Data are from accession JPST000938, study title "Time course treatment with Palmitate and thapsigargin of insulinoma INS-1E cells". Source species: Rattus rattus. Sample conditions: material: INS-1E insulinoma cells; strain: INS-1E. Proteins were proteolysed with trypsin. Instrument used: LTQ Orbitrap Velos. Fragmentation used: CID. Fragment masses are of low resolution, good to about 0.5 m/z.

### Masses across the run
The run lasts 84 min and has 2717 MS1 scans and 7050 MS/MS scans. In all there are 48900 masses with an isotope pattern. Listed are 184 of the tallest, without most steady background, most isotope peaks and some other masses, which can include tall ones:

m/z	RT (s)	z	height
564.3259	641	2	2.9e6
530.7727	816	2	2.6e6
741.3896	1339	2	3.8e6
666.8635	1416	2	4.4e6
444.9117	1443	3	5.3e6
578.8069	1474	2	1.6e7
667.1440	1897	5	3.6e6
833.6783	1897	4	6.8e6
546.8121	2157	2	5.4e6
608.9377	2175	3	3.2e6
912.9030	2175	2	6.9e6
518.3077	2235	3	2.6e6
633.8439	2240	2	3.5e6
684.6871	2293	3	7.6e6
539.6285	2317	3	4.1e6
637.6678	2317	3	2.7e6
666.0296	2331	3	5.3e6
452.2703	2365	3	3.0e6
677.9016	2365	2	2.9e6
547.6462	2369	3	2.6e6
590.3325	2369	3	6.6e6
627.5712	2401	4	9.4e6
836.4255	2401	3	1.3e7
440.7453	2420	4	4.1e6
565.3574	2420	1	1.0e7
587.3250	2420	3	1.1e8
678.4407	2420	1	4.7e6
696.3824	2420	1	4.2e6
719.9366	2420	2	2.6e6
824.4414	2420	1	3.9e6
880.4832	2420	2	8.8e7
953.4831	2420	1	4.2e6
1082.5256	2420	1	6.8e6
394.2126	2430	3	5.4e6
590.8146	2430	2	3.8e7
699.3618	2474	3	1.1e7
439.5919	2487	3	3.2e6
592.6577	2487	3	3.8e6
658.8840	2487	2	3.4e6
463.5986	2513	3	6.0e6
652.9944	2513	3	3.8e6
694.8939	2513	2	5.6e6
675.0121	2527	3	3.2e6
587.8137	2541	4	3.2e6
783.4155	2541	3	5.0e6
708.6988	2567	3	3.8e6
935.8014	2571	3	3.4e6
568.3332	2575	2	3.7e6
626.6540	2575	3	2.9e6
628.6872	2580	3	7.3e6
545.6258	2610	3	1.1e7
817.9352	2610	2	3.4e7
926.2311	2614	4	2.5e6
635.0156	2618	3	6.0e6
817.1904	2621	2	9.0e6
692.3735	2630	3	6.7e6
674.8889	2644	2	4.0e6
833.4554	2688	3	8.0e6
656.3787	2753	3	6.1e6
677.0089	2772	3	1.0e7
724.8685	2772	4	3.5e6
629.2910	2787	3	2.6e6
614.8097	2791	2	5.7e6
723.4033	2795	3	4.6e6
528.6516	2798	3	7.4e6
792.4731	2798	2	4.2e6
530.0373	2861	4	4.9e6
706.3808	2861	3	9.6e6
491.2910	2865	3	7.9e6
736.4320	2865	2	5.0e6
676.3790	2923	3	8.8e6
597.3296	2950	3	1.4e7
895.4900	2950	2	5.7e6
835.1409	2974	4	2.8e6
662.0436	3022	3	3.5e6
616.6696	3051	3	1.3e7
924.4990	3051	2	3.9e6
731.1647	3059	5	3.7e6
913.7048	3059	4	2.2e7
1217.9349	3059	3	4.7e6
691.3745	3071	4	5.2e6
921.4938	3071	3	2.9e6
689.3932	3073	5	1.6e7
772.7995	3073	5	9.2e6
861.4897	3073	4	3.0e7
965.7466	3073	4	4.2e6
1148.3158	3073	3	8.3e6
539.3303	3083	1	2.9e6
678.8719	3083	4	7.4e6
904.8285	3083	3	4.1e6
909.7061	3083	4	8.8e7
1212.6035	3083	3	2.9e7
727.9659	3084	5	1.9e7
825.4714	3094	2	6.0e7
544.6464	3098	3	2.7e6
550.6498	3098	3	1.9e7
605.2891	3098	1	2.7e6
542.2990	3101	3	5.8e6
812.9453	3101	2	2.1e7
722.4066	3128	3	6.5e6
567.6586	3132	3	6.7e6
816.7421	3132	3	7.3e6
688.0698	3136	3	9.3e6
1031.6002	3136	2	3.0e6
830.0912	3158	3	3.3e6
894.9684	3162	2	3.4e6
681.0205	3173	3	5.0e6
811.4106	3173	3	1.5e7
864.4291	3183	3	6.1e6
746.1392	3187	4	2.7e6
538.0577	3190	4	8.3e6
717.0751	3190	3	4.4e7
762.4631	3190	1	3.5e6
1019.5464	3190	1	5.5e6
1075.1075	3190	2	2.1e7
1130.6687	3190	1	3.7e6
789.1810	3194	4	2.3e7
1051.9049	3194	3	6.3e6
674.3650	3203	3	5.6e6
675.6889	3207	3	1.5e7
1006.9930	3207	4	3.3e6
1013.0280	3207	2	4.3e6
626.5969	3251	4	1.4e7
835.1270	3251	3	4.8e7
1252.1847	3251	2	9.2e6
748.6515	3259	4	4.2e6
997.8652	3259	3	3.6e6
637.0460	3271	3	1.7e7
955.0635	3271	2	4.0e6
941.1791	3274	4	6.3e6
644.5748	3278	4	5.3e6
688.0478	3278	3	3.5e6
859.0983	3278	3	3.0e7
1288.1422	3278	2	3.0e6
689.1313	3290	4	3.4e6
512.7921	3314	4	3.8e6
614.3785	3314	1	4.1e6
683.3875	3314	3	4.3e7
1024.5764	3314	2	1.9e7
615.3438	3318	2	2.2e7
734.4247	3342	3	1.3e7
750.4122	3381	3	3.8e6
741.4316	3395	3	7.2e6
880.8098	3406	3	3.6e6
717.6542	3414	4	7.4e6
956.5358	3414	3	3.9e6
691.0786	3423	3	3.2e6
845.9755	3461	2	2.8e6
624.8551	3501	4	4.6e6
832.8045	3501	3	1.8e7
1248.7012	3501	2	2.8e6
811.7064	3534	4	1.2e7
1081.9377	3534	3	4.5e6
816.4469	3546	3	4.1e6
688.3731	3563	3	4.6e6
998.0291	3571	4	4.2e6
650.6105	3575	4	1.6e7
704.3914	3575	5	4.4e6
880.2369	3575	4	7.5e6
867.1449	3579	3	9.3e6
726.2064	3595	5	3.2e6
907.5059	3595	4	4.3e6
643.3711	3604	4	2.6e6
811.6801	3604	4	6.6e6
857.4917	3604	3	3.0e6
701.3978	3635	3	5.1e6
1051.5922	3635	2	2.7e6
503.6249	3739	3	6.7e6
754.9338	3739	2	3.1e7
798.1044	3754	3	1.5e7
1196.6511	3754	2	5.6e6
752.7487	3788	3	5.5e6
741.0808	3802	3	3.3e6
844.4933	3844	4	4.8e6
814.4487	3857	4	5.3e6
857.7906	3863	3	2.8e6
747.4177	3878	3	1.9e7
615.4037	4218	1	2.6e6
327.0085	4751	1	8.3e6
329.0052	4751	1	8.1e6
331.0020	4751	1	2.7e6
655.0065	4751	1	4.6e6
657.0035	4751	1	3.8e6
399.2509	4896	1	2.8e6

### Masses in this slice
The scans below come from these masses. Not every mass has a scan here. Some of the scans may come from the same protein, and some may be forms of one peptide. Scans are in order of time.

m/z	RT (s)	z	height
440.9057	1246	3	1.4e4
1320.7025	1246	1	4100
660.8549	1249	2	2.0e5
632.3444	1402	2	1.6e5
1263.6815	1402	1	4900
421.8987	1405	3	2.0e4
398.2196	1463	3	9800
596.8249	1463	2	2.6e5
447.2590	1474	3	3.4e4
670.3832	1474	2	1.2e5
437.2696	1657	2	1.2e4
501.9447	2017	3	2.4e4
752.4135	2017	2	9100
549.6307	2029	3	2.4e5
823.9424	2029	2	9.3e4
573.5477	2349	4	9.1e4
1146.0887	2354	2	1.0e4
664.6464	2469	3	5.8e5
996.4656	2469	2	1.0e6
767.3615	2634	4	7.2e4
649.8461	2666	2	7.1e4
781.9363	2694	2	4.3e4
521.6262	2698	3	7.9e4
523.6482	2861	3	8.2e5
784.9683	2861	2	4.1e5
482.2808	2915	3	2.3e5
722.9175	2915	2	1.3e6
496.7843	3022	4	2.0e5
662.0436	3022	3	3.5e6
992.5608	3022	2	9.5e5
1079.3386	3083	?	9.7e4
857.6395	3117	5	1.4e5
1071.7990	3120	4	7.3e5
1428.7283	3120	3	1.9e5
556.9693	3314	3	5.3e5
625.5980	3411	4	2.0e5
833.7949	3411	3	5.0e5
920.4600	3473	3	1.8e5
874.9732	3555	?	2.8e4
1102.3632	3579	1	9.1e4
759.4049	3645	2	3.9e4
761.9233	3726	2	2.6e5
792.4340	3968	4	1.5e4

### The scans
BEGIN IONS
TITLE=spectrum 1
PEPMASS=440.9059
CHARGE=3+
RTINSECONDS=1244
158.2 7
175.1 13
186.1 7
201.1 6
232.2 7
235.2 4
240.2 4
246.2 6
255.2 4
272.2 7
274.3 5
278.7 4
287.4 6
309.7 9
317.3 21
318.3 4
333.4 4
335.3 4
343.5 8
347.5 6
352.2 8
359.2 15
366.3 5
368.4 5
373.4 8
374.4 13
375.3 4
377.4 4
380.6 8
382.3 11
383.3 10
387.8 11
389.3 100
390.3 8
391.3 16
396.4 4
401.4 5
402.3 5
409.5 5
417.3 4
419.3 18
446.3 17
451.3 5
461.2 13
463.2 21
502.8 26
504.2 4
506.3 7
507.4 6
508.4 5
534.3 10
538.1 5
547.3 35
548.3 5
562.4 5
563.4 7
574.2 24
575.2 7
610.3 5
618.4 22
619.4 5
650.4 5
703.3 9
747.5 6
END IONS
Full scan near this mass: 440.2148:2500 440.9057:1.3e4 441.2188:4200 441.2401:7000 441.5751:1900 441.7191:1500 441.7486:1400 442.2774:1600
Sequence: (+304.21)-ELAEQEAAR
Confidence: 0.99
Fragment ions: y1+ at 175.1, y2+ at 246.2, y3+ at 317.3, y4+ at 446.3, y5+ at 574.2, y6+ at 703.3, y6++ at 352.2, y7++ at 387.8, b2+ at 547.3, b3+ at 618.4, b4+ at 747.5, b4++ at 374.4, b6++ at 502.8, b2+ iso1 at 548.3, y5+ iso1 at 575.2, b3+ iso1 at 619.4

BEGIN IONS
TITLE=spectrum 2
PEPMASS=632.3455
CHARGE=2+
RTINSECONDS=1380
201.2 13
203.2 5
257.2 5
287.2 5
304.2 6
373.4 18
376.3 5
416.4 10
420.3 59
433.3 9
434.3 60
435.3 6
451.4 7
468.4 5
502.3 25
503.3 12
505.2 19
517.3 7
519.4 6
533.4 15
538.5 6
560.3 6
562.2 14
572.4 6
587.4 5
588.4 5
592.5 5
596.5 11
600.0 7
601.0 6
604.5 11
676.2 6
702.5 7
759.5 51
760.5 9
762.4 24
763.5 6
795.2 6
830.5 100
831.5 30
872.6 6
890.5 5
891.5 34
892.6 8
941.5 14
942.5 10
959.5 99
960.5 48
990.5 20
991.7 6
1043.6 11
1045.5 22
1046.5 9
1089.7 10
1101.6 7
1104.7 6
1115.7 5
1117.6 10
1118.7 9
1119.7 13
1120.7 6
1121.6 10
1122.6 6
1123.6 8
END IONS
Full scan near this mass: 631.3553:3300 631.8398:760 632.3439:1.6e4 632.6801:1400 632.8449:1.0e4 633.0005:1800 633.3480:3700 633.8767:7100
Sequence: (+304.21)-EAGAEEVVR
Confidence: 0.99
Fragment ions: y3+ at 373.4, y4+ at 502.3, y6+ at 702.5, y7+ at 759.5, y8+ at 830.5, b1+ at 434.3, b2+ at 505.2, b3+ at 562.2, b5+ at 762.4, b6+ at 891.5, b7+ at 990.5, b8+ at 1089.7, y2-NH3+ at 257.2, b1+ iso1 at 435.3, y7+ iso1 at 760.5, b5+ iso1 at 763.5, y8+ iso1 at 831.5, b6+ iso1 at 892.6, b7+ iso1 at 991.7

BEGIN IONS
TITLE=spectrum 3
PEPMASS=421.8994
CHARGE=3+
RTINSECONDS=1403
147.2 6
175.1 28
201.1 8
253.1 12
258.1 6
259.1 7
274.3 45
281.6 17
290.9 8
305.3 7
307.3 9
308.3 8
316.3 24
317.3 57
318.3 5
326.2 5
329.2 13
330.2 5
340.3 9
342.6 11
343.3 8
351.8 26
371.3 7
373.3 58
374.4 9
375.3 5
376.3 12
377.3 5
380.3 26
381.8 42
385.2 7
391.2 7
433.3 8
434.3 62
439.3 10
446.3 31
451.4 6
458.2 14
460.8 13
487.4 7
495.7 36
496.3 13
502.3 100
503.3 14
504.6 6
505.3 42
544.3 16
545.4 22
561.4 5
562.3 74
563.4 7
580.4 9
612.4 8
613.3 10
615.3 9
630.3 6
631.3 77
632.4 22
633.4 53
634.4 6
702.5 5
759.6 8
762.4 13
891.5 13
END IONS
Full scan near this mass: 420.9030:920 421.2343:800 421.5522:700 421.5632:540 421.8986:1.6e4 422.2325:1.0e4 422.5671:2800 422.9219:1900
Same neutral mass as scan 2, in a different charge state and at about the same time. The peaks in common include that scan's b1+, b2+, b3+, b5+, b6+, y3+, y4+ and y6+.
Sequence: (+304.21)-EAGAEEVVR
Confidence: 0.99
Fragment ions: y1+ at 175.1, y2+ at 274.3, y3+ at 373.3, y4+ at 502.3, y5+ at 631.3, y5++ at 316.3, y6+ at 702.5, y6++ at 351.8, y7++ at 380.3, b1+ at 434.3, b2+ at 505.3, b3+ at 562.3, b3++ at 281.6, b4+ at 633.4, b4++ at 317.3, b5+ at 762.4, b5++ at 381.8, b6+ at 891.5, b6++ at 446.3, b7++ at 495.7, b8++ at 545.4, y5-H2O+ at 613.3, y5-H2O++ at 307.3, y7-H2O++ at 371.3, b3-H2O+ at 544.3, b4-H2O+ at 615.3, y3+ iso1 at 374.4, y4+ iso1 at 503.3, b3+ iso1 at 563.4, y5+ iso1 at 632.4, b4+ iso1 at 634.4

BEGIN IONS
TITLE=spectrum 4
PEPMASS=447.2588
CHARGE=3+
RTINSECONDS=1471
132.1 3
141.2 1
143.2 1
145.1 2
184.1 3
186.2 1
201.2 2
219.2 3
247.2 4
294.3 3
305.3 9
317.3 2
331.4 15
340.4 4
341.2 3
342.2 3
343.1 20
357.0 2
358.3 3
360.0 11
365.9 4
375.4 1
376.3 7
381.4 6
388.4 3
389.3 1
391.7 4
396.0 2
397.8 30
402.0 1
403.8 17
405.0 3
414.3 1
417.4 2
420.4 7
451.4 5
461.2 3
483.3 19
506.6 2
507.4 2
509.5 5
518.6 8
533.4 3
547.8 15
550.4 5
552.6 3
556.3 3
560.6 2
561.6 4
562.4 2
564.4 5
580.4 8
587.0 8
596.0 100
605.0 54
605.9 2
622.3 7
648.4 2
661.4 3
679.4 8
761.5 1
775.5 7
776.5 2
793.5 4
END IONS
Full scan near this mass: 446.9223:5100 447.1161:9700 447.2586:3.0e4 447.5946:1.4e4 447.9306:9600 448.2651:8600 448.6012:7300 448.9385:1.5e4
Sequence: (+304.21)-DSDGPK(+304.21)L
Confidence: 0.99
Fragment ions: y1+ at 132.1, y2+ at 564.4, y4++ at 360.0, y5++ at 417.4, b1+ at 420.4, b3+ at 622.3, b4+ at 679.4, b4++ at 340.4, b6++ at 605.0, b6-H2O++ at 596.0, y3++ or b4-H2O++ at 331.4

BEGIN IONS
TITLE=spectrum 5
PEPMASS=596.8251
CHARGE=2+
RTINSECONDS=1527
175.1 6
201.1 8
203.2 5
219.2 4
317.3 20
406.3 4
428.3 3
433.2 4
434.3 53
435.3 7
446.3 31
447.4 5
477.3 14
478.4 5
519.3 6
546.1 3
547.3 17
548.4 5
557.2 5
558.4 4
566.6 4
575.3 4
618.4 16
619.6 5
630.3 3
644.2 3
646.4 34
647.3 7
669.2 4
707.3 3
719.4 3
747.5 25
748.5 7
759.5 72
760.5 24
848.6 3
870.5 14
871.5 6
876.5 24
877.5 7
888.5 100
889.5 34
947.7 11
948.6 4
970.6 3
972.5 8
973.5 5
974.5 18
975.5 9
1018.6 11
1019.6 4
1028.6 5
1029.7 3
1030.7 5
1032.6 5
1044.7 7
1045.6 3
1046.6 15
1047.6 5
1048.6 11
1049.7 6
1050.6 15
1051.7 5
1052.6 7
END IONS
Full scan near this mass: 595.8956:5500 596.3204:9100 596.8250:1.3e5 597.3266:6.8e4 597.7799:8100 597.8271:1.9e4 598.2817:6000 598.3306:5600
Sequence: (+304.21)-ELAEEAAR
Confidence: 0.99
Fragment ions: y1+ at 175.1, y3+ at 317.3, y4+ at 446.3, y5+ at 575.3, y6+ at 646.4, y7+ at 759.5, b1+ at 434.3, b2+ at 547.3, b3+ at 618.4, b4+ at 747.5, b5+ at 876.5, b6+ at 947.7, b7+ at 1018.6, y4-H2O+ at 428.3, a1+ at 406.3, a2+ at 519.3, b1+ iso1 at 435.3, y4+ iso1 at 447.4, b2+ iso1 at 548.4, y6+ iso1 at 647.3, b4+ iso1 at 748.5, y7+ iso1 at 760.5, b5+ iso1 at 877.5, b6+ iso1 at 948.6, b7+ iso1 at 1019.6

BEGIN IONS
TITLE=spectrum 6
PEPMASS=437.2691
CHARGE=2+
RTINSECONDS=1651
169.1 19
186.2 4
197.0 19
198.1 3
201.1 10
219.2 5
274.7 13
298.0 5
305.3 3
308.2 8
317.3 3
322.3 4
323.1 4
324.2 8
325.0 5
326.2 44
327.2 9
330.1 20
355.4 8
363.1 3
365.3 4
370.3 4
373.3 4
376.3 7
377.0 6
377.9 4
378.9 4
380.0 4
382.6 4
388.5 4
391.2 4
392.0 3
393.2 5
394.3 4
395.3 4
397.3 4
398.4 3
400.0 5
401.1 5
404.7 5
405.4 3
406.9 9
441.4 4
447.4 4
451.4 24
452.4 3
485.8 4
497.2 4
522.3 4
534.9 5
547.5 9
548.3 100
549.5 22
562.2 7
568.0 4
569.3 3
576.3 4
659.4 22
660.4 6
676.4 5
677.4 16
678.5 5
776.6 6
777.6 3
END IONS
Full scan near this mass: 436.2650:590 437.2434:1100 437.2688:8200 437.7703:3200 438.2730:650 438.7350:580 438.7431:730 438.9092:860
Sequence: no confident match

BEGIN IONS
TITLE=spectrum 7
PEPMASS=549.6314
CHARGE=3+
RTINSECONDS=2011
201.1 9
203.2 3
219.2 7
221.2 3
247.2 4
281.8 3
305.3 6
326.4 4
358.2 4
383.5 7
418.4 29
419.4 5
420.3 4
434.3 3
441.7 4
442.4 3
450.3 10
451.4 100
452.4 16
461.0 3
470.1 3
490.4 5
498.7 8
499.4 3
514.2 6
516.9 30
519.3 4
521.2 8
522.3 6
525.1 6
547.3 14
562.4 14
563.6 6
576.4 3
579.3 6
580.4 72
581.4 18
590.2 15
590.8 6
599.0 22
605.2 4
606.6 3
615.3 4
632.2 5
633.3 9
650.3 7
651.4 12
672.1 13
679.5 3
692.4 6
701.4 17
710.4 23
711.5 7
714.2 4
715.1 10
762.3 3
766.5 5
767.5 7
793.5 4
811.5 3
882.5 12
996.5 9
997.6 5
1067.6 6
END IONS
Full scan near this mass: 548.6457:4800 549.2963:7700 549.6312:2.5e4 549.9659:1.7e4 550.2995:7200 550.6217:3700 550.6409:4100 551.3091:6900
Sequence: (+304.21)-LEYGDNAEK(+304.21)
Confidence: 0.99
Fragment ions: y1+ at 451.4, y2+ at 580.4, y3+ at 651.4, y8++ at 615.3, b1+ at 418.4, b2+ at 547.3, b3+ at 710.4, b4+ at 767.5, b5+ at 882.5, b6+ at 996.5, b6++ at 498.7, b7+ at 1067.6, b8++ at 599.0, y1-NH3+ at 434.3, y2-H2O+ at 562.4, b3-H2O+ at 692.4, b1+ iso1 at 419.4, y1+ iso1 at 452.4, y2+ iso1 at 581.4, b3+ iso1 at 711.5, b6+ iso1 at 997.6

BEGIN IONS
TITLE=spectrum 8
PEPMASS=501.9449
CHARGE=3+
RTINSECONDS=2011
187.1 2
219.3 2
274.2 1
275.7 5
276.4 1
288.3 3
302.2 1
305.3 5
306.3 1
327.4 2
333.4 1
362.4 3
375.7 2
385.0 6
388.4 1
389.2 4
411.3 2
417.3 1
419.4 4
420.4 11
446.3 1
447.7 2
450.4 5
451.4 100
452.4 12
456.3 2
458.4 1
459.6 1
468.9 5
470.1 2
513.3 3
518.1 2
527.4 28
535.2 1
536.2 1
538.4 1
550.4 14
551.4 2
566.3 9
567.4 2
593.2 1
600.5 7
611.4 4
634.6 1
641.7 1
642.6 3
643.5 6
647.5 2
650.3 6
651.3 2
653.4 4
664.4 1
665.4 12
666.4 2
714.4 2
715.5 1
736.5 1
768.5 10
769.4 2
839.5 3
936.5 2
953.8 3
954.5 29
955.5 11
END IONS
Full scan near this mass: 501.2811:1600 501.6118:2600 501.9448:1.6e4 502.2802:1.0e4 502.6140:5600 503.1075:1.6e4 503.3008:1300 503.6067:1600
Sequence: (+304.21)-GGFSDADVK(+304.21)
Confidence: 0.99
Fragment ions: y1+ at 451.4, y2+ at 550.4, y3+ at 665.4, b2+ at 419.4, b3+ at 566.3, b4+ at 653.4, b5+ at 768.5, b5++ at 385.0, b6+ at 839.5, b6++ at 420.4, b7+ at 954.5, b8++ at 527.4, y3-H2O+ at 647.5, b7-H2O+ at 936.5, b7-H2O++ at 468.9, y1+ iso1 at 452.4, y2+ iso1 at 551.4, b3+ iso1 at 567.4, y3+ iso1 at 666.4, b5+ iso1 at 769.4, b7+ iso1 at 955.5

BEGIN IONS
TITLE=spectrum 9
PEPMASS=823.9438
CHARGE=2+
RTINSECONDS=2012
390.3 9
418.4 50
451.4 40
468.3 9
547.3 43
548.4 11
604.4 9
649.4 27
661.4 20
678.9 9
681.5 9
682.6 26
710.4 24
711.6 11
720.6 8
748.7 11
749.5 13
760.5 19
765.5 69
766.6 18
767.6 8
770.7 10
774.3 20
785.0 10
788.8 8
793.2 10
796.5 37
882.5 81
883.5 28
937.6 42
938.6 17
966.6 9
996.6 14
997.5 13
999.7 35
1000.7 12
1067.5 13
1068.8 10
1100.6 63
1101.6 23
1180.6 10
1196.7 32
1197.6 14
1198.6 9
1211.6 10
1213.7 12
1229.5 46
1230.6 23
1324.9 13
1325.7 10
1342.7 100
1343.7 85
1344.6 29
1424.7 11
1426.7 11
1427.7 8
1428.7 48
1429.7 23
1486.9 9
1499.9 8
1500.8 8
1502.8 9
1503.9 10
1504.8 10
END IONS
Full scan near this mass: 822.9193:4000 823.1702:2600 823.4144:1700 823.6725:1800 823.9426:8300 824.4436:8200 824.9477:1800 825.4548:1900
Same neutral mass as scan 7, in a different charge state and at about the same time. Shared peaks include scan 7's b1+, b2+, b3+, b5+, b6+, b7+ and y1+.
Sequence: (+304.21)-LEYGDNAEK(+304.21)
Confidence: 0.99
Fragment ions: y1+ at 451.4, y4+ at 765.5, y6+ at 937.6, y7+ at 1100.6, y8+ at 1229.5, b1+ at 418.4, b2+ at 547.3, b3+ at 710.4, b5+ at 882.5, b6+ at 996.6, b7+ at 1067.5, b8+ at 1196.7, y8-H2O+ at 1211.6, b4-H2O+ at 749.5, a1+ at 390.3, a3+ at 682.6, b2+ iso1 at 548.4, b3+ iso1 at 711.6, y4+ iso1 at 766.6, b5+ iso1 at 883.5, y6+ iso1 at 938.6, y7+ iso1 at 1101.6, b8+ iso1 at 1197.6, y8+ iso1 at 1230.6

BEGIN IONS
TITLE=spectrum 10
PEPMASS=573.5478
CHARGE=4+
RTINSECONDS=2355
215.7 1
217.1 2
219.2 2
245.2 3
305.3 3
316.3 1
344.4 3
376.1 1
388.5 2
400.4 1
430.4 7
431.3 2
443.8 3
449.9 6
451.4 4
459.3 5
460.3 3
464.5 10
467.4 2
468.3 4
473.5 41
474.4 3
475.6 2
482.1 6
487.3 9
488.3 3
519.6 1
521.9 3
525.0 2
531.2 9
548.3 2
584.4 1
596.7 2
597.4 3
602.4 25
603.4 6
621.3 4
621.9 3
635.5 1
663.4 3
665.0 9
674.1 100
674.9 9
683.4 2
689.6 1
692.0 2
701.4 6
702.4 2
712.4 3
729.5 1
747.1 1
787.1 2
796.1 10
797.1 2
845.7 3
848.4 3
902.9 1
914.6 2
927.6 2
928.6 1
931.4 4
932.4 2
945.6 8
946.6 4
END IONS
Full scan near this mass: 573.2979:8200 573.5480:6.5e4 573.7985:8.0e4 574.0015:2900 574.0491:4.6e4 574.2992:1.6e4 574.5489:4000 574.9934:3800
Sequence: (+304.21)-YEDSDK(+304.21)PFVDGPASR
Confidence: 0.99
Fragment ions: y4+ at 430.4, y5+ at 487.3, y6+ at 602.4, y7+ at 701.4, y9+ at 945.6, y9++ at 473.5, b1+ at 468.3, b2+ at 597.4, b3+ at 712.4, b6++ at 674.1, b8++ at 796.1, b9++ at 845.7, b11++ at 931.4, y9-H2O+ at 927.6, y9-H2O++ at 464.5, b6-H2O++ at 665.0, y4+ iso1 at 431.3, y5+ iso1 at 488.3, y6+ iso1 at 603.4, y7+ iso1 at 702.4, y9-H2O+ iso1 at 928.6, y9+ iso1 at 946.6

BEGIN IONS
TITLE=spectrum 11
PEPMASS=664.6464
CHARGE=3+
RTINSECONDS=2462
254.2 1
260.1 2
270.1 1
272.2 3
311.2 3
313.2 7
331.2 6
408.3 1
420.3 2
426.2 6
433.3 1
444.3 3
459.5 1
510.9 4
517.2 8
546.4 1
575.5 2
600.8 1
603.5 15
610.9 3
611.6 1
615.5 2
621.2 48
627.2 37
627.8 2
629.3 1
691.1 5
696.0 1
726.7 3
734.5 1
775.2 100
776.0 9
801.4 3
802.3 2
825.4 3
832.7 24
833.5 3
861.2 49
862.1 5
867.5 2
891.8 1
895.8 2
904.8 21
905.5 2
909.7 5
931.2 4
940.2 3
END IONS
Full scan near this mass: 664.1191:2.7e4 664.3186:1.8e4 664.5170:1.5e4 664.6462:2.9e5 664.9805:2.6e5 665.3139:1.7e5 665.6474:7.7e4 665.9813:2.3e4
Sequence: (+42.01)-AASGDPAC(+57.02)AESYRSPLAAR
Confidence: 0.99
Fragment ions: y9++ at 510.9, y11++ at 610.9, y12++ at 691.1, y13++ at 726.7, y14++ at 775.2, y14+++ at 517.2, y15++ at 832.7, y16++ at 861.2, y17++ at 904.8, y18++ at 940.2, y18+++ at 627.2, b3+ at 272.2, b5+ at 444.3, b18++ at 909.7, y18-H2O+++ at 621.2, b4-H2O+ at 311.2, b5-H2O+ at 426.2, b9-H2O+ at 825.4

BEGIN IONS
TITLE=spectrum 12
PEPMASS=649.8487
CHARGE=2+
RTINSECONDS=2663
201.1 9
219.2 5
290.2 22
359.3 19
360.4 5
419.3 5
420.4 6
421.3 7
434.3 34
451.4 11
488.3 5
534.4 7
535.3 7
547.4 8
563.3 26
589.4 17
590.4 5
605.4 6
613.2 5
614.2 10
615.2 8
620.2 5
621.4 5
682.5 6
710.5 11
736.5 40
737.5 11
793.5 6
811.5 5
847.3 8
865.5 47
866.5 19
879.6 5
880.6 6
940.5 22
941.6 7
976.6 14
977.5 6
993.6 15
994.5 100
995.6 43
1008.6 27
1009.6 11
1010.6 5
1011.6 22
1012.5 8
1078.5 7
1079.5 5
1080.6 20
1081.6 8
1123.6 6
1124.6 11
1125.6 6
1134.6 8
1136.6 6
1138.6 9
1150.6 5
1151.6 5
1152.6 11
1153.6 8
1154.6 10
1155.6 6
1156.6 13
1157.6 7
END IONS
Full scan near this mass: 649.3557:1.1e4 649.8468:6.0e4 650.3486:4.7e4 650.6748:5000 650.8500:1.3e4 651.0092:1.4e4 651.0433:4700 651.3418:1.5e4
Sequence: (+304.21)-EEFTEALR
Confidence: 0.99
Fragment ions: y3+ at 359.3, y4+ at 488.3, y5+ at 589.4, y6+ at 736.5, y7+ at 865.5, b1+ at 434.3, b2+ at 563.3, b3+ at 710.5, b4+ at 811.5, b5+ at 940.5, b6+ at 1011.6, b7+ at 1124.6, b4-H2O+ at 793.5, b6-H2O+ at 993.6, a2+ at 535.3, a3+ at 682.5, y3+ iso1 at 360.4, y5+ iso1 at 590.4, y6+ iso1 at 737.5, y7+ iso1 at 866.5, b5+ iso1 at 941.6, b6+ iso1 at 1012.5, b7+ iso1 at 1125.6

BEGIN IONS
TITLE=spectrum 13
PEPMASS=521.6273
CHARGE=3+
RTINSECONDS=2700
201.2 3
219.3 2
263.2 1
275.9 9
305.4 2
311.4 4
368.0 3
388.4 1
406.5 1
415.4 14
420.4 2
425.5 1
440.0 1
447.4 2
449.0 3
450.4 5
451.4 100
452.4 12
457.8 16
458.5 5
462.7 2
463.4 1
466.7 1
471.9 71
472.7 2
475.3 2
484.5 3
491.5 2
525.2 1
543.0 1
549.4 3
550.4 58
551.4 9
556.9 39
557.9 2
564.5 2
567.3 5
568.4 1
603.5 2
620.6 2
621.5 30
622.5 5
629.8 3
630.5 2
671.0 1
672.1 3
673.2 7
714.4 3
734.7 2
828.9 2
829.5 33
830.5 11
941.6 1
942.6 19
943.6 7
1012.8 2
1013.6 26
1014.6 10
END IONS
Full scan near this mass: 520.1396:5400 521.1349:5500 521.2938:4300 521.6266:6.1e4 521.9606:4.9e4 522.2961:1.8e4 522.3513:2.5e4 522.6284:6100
Sequence: (+304.21)-DM(+15.99)FDIAVK(+304.21)
Confidence: 0.99
Fragment ions: y1+ at 451.4, y2+ at 550.4, y2++ at 275.9, y3+ at 621.5, y3++ at 311.4, y4++ at 368.0, b2+ at 567.3, b3+ at 714.4, b4+ at 829.5, b4++ at 415.4, b5+ at 942.6, b5++ at 471.9, b6+ at 1013.6, b7++ at 556.9, b5-H2O++ at 462.7, y1+ iso1 at 452.4, y2+ iso1 at 551.4, b2+ iso1 at 568.4, y3+ iso1 at 622.5, b4+ iso1 at 830.5, b5+ iso1 at 943.6, b6+ iso1 at 1014.6

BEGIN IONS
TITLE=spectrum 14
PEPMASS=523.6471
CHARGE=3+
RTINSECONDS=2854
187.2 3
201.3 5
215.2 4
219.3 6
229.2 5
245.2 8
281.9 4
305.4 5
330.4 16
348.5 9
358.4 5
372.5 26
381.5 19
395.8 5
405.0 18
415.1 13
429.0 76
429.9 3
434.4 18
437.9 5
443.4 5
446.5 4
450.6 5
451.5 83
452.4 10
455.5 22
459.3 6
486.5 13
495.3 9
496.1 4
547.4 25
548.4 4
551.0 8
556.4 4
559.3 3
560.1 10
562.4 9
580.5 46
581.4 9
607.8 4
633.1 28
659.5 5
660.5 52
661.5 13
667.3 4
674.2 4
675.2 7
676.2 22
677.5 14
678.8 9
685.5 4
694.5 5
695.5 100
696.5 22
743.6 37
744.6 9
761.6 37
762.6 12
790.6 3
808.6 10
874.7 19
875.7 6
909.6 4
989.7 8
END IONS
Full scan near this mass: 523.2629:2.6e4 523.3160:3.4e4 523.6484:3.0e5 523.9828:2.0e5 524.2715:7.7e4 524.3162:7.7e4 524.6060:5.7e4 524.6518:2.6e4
Sequence: (+304.21)-ELLTLDEK(+304.21)
Confidence: 0.99
Fragment ions: y1+ at 451.5, y2+ at 580.5, y3+ at 695.5, y3++ at 348.5, y4+ at 808.6, y4++ at 405.0, y5+ at 909.6, y5++ at 455.5, b1+ at 434.4, b2+ at 547.4, b3+ at 660.5, b4+ at 761.6, b4++ at 381.5, b5+ at 874.7, b5++ at 437.9, b6+ at 989.7, b6++ at 495.3, b7++ at 560.1, y2-H2O+ at 562.4, y3-H2O+ at 677.5, y4-H2O+ at 790.6, y4-H2O++ at 395.8, b4-H2O+ at 743.6, b4-H2O++ at 372.5, b5-H2O++ at 429.0, b6-H2O++ at 486.5, b7-H2O++ at 551.0, y1+ iso1 at 452.4, b2+ iso1 at 548.4, y2+ iso1 at 581.4, b3+ iso1 at 661.5, y3+ iso1 at 696.5, b4-H2O+ iso1 at 744.6, b4+ iso1 at 762.6, b5+ iso1 at 875.7

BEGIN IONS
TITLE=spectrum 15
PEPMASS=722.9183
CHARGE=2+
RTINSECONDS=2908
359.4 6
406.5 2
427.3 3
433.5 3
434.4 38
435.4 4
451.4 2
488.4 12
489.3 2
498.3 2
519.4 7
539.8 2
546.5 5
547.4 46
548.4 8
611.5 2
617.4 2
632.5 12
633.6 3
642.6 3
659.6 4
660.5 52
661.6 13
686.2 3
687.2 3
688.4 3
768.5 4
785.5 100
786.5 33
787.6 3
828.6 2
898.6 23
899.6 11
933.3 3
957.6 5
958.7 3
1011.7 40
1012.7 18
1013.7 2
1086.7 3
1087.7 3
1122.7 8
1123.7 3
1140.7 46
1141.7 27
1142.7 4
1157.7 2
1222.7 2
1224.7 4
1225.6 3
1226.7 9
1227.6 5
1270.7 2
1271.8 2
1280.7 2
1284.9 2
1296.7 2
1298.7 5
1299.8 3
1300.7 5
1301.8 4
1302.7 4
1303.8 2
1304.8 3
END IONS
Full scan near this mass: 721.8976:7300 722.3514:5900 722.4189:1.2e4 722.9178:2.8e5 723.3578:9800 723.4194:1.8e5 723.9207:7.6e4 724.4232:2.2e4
Sequence: (+304.21)-ELIPAEEALR
Confidence: 0.99
Fragment ions: y3+ at 359.4, y4+ at 488.4, y5+ at 617.4, y6+ at 688.4, y7+ at 785.5, y8+ at 898.6, y9+ at 1011.7, b1+ at 434.4, b2+ at 547.4, b3+ at 660.5, b5+ at 828.6, b6+ at 957.6, b7+ at 1086.7, b8+ at 1157.7, b9+ at 1270.7, y7-NH3+ at 768.5, b3-H2O+ at 642.6, a2+ at 519.4, a3+ at 632.5, b1+ iso1 at 435.4, y4+ iso1 at 489.3, b2+ iso1 at 548.4, b3+ iso1 at 661.6, y7+ iso1 at 786.5, y8+ iso1 at 899.6, b6+ iso1 at 958.7, y9+ iso1 at 1012.7, b9+ iso1 at 1271.8

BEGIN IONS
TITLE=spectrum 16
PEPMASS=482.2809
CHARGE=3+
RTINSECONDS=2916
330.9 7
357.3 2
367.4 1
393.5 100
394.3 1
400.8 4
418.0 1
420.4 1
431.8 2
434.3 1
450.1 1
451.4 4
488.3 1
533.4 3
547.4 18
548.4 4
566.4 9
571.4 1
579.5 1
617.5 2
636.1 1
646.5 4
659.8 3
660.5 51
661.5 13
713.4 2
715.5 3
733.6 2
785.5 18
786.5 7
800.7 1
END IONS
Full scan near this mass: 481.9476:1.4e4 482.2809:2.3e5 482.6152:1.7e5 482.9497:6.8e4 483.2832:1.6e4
Same neutral mass as scan 15, in a different charge state and at about the same time. Shared peaks include scan 15's b2+, b3+, y5+ and y7+.
Sequence: (+304.21)-ELIPAEEALR
Confidence: 0.99
Fragment ions: y5+ at 617.5, y7+ at 785.5, y7++ at 393.5, b2+ at 547.4, b3+ at 660.5, b2+ iso1 at 548.4, b3+ iso1 at 661.5, y7+ iso1 at 786.5

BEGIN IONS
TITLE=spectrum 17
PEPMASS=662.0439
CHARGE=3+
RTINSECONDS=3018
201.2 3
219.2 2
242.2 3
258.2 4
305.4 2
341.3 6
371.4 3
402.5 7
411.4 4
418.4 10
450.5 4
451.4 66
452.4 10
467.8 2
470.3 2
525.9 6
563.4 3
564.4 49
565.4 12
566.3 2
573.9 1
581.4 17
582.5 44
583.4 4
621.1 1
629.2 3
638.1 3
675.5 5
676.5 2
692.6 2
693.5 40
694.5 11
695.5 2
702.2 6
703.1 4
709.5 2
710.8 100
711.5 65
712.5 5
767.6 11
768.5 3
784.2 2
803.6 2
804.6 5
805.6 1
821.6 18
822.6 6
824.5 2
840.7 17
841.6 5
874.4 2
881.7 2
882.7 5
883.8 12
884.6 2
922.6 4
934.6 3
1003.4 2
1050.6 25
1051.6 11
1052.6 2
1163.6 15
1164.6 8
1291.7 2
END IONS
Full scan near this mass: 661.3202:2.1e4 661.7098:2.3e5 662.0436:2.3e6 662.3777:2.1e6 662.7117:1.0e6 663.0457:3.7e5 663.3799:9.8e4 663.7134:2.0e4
Sequence: (+304.21)-LYEPDQLQELK(+304.21)
Confidence: 0.99
Fragment ions: y1+ at 451.4, y2+ at 564.4, y3+ at 693.5, y4+ at 821.6, y4++ at 411.4, y5+ at 934.6, y10++ at 784.2, b1+ at 418.4, b2+ at 581.4, b5+ at 922.6, b6+ at 1050.6, b6++ at 525.9, b7+ at 1163.6, b7++ at 582.5, b8+ at 1291.7, b9++ at 710.8, b10++ at 767.6, y3-H2O+ at 675.5, y4-H2O+ at 803.6, y4-NH3+ at 804.6, b2-H2O+ at 563.4, y1+ iso1 at 452.4, y2+ iso1 at 565.4, y3+ iso1 at 694.5, y4-NH3+ iso1 at 805.6, y4+ iso1 at 822.6, b6+ iso1 at 1051.6, b7+ iso1 at 1164.6

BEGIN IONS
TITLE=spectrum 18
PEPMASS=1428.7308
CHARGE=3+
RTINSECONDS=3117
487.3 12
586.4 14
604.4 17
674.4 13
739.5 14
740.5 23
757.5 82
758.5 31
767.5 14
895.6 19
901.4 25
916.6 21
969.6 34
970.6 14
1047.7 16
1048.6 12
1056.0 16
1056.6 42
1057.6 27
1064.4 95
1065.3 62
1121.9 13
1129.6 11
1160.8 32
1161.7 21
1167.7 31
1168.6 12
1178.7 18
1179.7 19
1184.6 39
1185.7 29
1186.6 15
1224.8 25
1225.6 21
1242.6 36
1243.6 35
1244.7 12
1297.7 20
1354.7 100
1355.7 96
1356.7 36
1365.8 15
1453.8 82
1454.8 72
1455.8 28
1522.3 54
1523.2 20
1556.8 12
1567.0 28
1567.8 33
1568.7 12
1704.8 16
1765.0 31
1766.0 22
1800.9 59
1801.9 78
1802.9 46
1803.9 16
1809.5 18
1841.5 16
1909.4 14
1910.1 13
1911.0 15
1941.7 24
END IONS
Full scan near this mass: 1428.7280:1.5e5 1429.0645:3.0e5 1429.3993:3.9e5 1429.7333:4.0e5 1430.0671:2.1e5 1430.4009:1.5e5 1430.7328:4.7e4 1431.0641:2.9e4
Sequence: (+304.21)-VTVYQM(+15.99)SLPSESTGIEDPTQPHIVGIQSPDQQAALAR
Confidence: 0.99
Fragment ions: y7+ at 757.5, y9+ at 969.6, y10+ at 1056.6, y11+ at 1184.6, y12+ at 1297.7, y13+ at 1354.7, y14+ at 1453.8, y15+ at 1567.0, y20++ at 1064.4, y21++ at 1121.9, b3+ at 604.4, b4+ at 767.5, b5+ at 895.6, b7+ at 1129.6, b19++ at 1178.7, y7-NH3+ at 740.5, b2-H2O+ at 487.3, b3-H2O+ at 586.4, a4+ or y7-H2O+ at 739.5, y17++ or b14++ at 901.4, b14+ or y17+ at 1800.9, y7+ iso1 at 758.5, y9+ iso1 at 970.6, y10+ iso1 at 1057.6, y11+ iso1 at 1185.7, y13+ iso1 at 1355.7, y14+ iso1 at 1454.8, y15+ iso1 at 1567.8

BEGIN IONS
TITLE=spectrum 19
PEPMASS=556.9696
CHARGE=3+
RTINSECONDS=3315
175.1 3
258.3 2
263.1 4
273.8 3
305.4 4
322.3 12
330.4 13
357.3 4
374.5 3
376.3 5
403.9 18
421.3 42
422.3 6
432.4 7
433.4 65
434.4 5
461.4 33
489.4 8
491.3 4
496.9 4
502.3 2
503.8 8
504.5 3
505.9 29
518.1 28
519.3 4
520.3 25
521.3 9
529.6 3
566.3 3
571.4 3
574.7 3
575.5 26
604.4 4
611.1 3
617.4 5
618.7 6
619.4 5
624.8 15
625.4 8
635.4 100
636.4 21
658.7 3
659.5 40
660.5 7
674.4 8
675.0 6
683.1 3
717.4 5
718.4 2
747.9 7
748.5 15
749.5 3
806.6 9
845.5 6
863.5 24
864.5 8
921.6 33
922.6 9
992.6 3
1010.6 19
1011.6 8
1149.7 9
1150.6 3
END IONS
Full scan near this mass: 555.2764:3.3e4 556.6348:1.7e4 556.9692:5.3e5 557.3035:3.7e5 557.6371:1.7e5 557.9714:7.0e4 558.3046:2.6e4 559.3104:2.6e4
Sequence: (+304.21)-QLLM(+15.99)DLDVVM(+15.99)R
Confidence: 0.99
Fragment ions: y1+ at 175.1, y2+ at 322.3, y3+ at 421.3, y4+ at 520.3, y5+ at 635.4, y6+ at 748.5, y7+ at 863.5, y7++ at 432.4, y8+ at 1010.6, y8++ at 505.9, b1+ at 433.4, b3+ at 659.5, b3++ at 330.4, b4+ at 806.6, b4++ at 403.9, b5+ at 921.6, b5++ at 461.4, b6++ at 518.1, b7+ at 1149.7, b7++ at 575.5, b8++ at 624.8, y4-H2O+ at 502.3, y5-H2O+ at 617.4, y7-H2O+ at 845.5, y3+ iso1 at 422.3, b1+ iso1 at 434.4, y4+ iso1 at 521.3, y5+ iso1 at 636.4, b3+ iso1 at 660.5, y6+ iso1 at 749.5, y7+ iso1 at 864.5, b5+ iso1 at 922.6, y8+ iso1 at 1011.6, b7+ iso1 at 1150.6

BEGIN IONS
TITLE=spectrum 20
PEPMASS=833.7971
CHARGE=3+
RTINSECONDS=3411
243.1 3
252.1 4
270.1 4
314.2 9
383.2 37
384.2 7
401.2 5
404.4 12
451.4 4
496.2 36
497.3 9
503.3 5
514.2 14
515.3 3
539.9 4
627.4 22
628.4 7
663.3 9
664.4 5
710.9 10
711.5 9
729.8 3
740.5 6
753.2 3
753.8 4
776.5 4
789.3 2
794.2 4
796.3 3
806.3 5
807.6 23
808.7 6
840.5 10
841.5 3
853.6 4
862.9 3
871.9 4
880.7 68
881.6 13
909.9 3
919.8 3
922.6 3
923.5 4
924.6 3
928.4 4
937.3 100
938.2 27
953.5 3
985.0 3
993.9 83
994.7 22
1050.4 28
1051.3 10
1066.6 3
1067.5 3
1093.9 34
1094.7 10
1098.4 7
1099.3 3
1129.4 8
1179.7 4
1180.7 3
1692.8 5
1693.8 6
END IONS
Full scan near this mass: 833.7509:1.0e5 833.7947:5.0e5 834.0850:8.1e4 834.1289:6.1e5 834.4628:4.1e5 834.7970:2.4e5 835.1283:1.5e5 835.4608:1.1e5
Sequence: (+42.01)-AEASLLLLPEAAAERDAREK(+304.21)
Confidence: 0.99
Fragment ions: y1+ at 451.4, y4+ at 807.6, y4++ at 404.4, y6++ at 539.9, y10++ at 710.9, y13++ at 880.7, y14++ at 937.3, y15++ at 993.9, y16++ at 1050.4, y17++ at 1093.9, y18++ at 1129.4, y19+++ at 796.3, b2+ at 243.1, b3+ at 314.2, b4+ at 401.2, b5+ at 514.2, b6+ at 627.4, b7+ at 740.5, b8+ at 853.6, b16+ at 1692.8, b4-H2O+ at 383.2, b5-H2O+ at 496.2, b4-H2O+ iso1 at 384.2, b5-H2O+ iso1 at 497.3, b5+ iso1 at 515.3, b6+ iso1 at 628.4, y4+ iso1 at 808.7, b16+ iso1 at 1693.8

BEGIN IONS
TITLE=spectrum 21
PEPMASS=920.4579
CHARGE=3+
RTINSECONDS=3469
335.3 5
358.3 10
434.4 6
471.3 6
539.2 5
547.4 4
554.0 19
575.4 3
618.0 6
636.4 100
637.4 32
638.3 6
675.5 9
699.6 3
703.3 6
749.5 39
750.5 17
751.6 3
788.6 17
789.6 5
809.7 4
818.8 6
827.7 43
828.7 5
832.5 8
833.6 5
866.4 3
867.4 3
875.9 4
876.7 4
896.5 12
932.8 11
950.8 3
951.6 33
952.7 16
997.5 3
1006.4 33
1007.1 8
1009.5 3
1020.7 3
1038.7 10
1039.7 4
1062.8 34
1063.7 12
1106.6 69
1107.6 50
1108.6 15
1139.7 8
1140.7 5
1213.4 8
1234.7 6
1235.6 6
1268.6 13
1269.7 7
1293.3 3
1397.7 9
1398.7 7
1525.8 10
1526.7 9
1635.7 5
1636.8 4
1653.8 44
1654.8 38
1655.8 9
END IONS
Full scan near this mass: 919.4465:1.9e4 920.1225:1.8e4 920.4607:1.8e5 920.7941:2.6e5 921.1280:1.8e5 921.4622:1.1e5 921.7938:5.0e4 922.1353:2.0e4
Sequence: (+304.21)-ELQLYSTEEQQPLM(+15.99)LPGFC(+57.02)R
Confidence: 0.99
Fragment ions: y2+ at 335.3, y4+ at 539.2, y5+ at 636.4, y6+ at 749.5, y7+ at 896.5, y8+ at 1009.5, y9+ at 1106.6, y9++ at 554.0, y10+ at 1234.7, y10++ at 618.0, b1+ at 434.4, b2+ at 547.4, b3+ at 675.5, b4+ at 788.6, b5+ at 951.6, b6+ at 1038.7, b7+ at 1139.7, b8+ at 1268.6, b9+ at 1397.7, b10+ at 1525.8, b11+ at 1653.8, b11++ at 827.7, b13++ at 932.8, b14++ at 1006.4, b15++ at 1062.8, b18++ at 1213.4, b19++ at 1293.3, b6-H2O+ at 1020.7, y5+ iso1 at 637.4, y6+ iso1 at 750.5, b4+ iso1 at 789.6, b5+ iso1 at 952.7, b6+ iso1 at 1039.7, y9+ iso1 at 1107.6, b7+ iso1 at 1140.7, y10+ iso1 at 1235.6, b8+ iso1 at 1269.7, b9+ iso1 at 1398.7, b10+ iso1 at 1526.7, b11+ iso1 at 1654.8

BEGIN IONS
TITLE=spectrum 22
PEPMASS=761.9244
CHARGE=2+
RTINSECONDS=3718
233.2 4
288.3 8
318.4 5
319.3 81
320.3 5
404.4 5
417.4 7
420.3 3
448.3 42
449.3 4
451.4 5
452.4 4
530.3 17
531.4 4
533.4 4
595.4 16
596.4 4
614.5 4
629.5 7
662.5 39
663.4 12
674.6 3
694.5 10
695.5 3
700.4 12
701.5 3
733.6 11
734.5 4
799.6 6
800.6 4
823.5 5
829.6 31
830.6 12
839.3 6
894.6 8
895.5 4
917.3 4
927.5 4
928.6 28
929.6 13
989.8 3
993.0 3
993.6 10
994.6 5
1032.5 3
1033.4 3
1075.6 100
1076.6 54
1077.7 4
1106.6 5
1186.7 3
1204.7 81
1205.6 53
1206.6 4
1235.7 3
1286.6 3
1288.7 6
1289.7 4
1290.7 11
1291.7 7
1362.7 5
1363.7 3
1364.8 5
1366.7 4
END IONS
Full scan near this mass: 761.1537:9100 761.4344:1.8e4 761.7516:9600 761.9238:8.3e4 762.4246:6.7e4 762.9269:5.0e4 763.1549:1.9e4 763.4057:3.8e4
Sequence: none found

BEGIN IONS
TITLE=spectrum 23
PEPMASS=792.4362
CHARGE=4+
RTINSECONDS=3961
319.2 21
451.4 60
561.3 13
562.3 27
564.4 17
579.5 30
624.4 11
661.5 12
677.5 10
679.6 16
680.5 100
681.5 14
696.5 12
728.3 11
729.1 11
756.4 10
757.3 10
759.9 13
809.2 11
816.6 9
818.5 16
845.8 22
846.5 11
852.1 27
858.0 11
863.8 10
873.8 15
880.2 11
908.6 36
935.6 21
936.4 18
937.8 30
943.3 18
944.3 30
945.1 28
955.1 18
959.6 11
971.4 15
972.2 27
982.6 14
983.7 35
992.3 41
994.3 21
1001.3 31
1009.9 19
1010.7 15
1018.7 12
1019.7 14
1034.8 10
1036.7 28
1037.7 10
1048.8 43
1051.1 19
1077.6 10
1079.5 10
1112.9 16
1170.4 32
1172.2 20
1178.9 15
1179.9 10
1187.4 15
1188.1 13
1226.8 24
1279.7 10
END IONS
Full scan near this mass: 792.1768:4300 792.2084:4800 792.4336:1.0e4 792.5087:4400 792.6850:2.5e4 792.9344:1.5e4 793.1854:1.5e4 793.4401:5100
Sequence: not identified

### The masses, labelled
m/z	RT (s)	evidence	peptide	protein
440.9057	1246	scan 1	(+304.21)-ELAEQEAAR	Plec
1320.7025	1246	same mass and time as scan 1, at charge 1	(+304.21)-ELAEQEAAR	Plec
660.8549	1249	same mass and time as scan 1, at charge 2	(+304.21)-ELAEQEAAR	Plec
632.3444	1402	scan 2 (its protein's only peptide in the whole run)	(+304.21)-EAGAEEVVR	Jade2 (rests on one peptide)
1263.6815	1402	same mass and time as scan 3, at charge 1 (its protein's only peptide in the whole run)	(+304.21)-EAGAEEVVR	Jade2 (rests on one peptide)
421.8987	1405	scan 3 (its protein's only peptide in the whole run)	(+304.21)-EAGAEEVVR	Jade2 (rests on one peptide)
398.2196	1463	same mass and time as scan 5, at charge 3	(+304.21)-ELAEEAAR	Plec
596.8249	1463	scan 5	(+304.21)-ELAEEAAR	Plec
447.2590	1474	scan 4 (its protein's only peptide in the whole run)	(+304.21)-DSDGPK(+304.21)L	Htatip2 (rests on one peptide)
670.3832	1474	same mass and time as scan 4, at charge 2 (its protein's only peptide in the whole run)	(+304.21)-DSDGPK(+304.21)L	Htatip2 (rests on one peptide)
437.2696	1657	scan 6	unknown	-
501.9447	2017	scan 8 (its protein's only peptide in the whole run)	(+304.21)-GGFSDADVK(+304.21)	Thrap3 (rests on one peptide)
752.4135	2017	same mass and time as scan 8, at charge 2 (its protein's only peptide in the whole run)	(+304.21)-GGFSDADVK(+304.21)	Thrap3 (rests on one peptide)
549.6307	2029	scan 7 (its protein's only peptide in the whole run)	(+304.21)-LEYGDNAEK(+304.21)	RNA transcription, translation and transport factor protein (A6KKK8) (rests on one peptide)
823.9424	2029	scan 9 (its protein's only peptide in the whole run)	(+304.21)-LEYGDNAEK(+304.21)	RNA transcription, translation and transport factor protein (A6KKK8) (rests on one peptide)
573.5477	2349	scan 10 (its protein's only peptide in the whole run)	(+304.21)-YEDSDK(+304.21)PFVDGPASR	Pcf11 (rests on one peptide)
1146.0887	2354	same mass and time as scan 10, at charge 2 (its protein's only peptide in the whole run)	(+304.21)-YEDSDK(+304.21)PFVDGPASR	Pcf11 (rests on one peptide)
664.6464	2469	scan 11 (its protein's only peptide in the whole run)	(+42.01)-AASGDPAC(+57.02)AESYRSPLAAR	Adsl (rests on one peptide)
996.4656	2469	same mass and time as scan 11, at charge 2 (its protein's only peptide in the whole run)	(+42.01)-AASGDPAC(+57.02)AESYRSPLAAR	Adsl (rests on one peptide)
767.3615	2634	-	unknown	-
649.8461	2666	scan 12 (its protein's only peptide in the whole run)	(+304.21)-EEFTEALR	Tpp2 (rests on one peptide)
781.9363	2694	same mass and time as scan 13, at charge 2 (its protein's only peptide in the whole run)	(+304.21)-DM(+15.99)FDIAVK(+304.21)	Ttc13 (rests on one peptide)
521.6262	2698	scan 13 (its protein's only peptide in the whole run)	(+304.21)-DM(+15.99)FDIAVK(+304.21)	Ttc13 (rests on one peptide)
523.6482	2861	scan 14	(+304.21)-ELLTLDEK(+304.21)	Rps9
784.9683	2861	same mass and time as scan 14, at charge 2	(+304.21)-ELLTLDEK(+304.21)	Rps9
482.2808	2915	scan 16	(+304.21)-ELIPAEEALR	Plec
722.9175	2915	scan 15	(+304.21)-ELIPAEEALR	Plec
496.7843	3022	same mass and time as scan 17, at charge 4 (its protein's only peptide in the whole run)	(+304.21)-LYEPDQLQELK(+304.21)	Fam120a (rests on one peptide)
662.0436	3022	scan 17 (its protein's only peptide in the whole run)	(+304.21)-LYEPDQLQELK(+304.21)	Fam120a (rests on one peptide)
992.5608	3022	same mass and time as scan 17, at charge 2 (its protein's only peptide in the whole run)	(+304.21)-LYEPDQLQELK(+304.21)	Fam120a (rests on one peptide)
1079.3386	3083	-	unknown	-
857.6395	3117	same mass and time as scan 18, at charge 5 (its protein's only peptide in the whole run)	(+304.21)-VTVYQM(+15.99)SLPSESTGIEDPTQPHIVGIQSPDQQAALAR	Ecsit (rests on one peptide)
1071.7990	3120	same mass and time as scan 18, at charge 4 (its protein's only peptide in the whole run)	(+304.21)-VTVYQM(+15.99)SLPSESTGIEDPTQPHIVGIQSPDQQAALAR	Ecsit (rests on one peptide)
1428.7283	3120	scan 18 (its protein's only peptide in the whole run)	(+304.21)-VTVYQM(+15.99)SLPSESTGIEDPTQPHIVGIQSPDQQAALAR	Ecsit (rests on one peptide)
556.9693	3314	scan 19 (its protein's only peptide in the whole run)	(+304.21)-QLLM(+15.99)DLDVVM(+15.99)R	Map2k4 (rests on one peptide)
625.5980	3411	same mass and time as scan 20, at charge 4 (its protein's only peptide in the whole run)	(+42.01)-AEASLLLLPEAAAERDAREK(+304.21)	Cog3 (rests on one peptide)
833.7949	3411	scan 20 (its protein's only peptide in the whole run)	(+42.01)-AEASLLLLPEAAAERDAREK(+304.21)	Cog3 (rests on one peptide)
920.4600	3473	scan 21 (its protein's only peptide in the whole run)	(+304.21)-ELQLYSTEEQQPLM(+15.99)LPGFC(+57.02)R	Nbr1 (rests on one peptide)
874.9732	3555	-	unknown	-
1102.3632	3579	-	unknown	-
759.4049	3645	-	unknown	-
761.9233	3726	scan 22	unknown	-
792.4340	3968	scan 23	unknown	-

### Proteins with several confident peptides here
- Scans 1, 5, 15 and 16: 3 peptides of Plectin (Plec, P30427, Rattus norvegicus). These scans cover residues 1938-1945, 2103-2111 and 3929-3938 of its 4687 residues.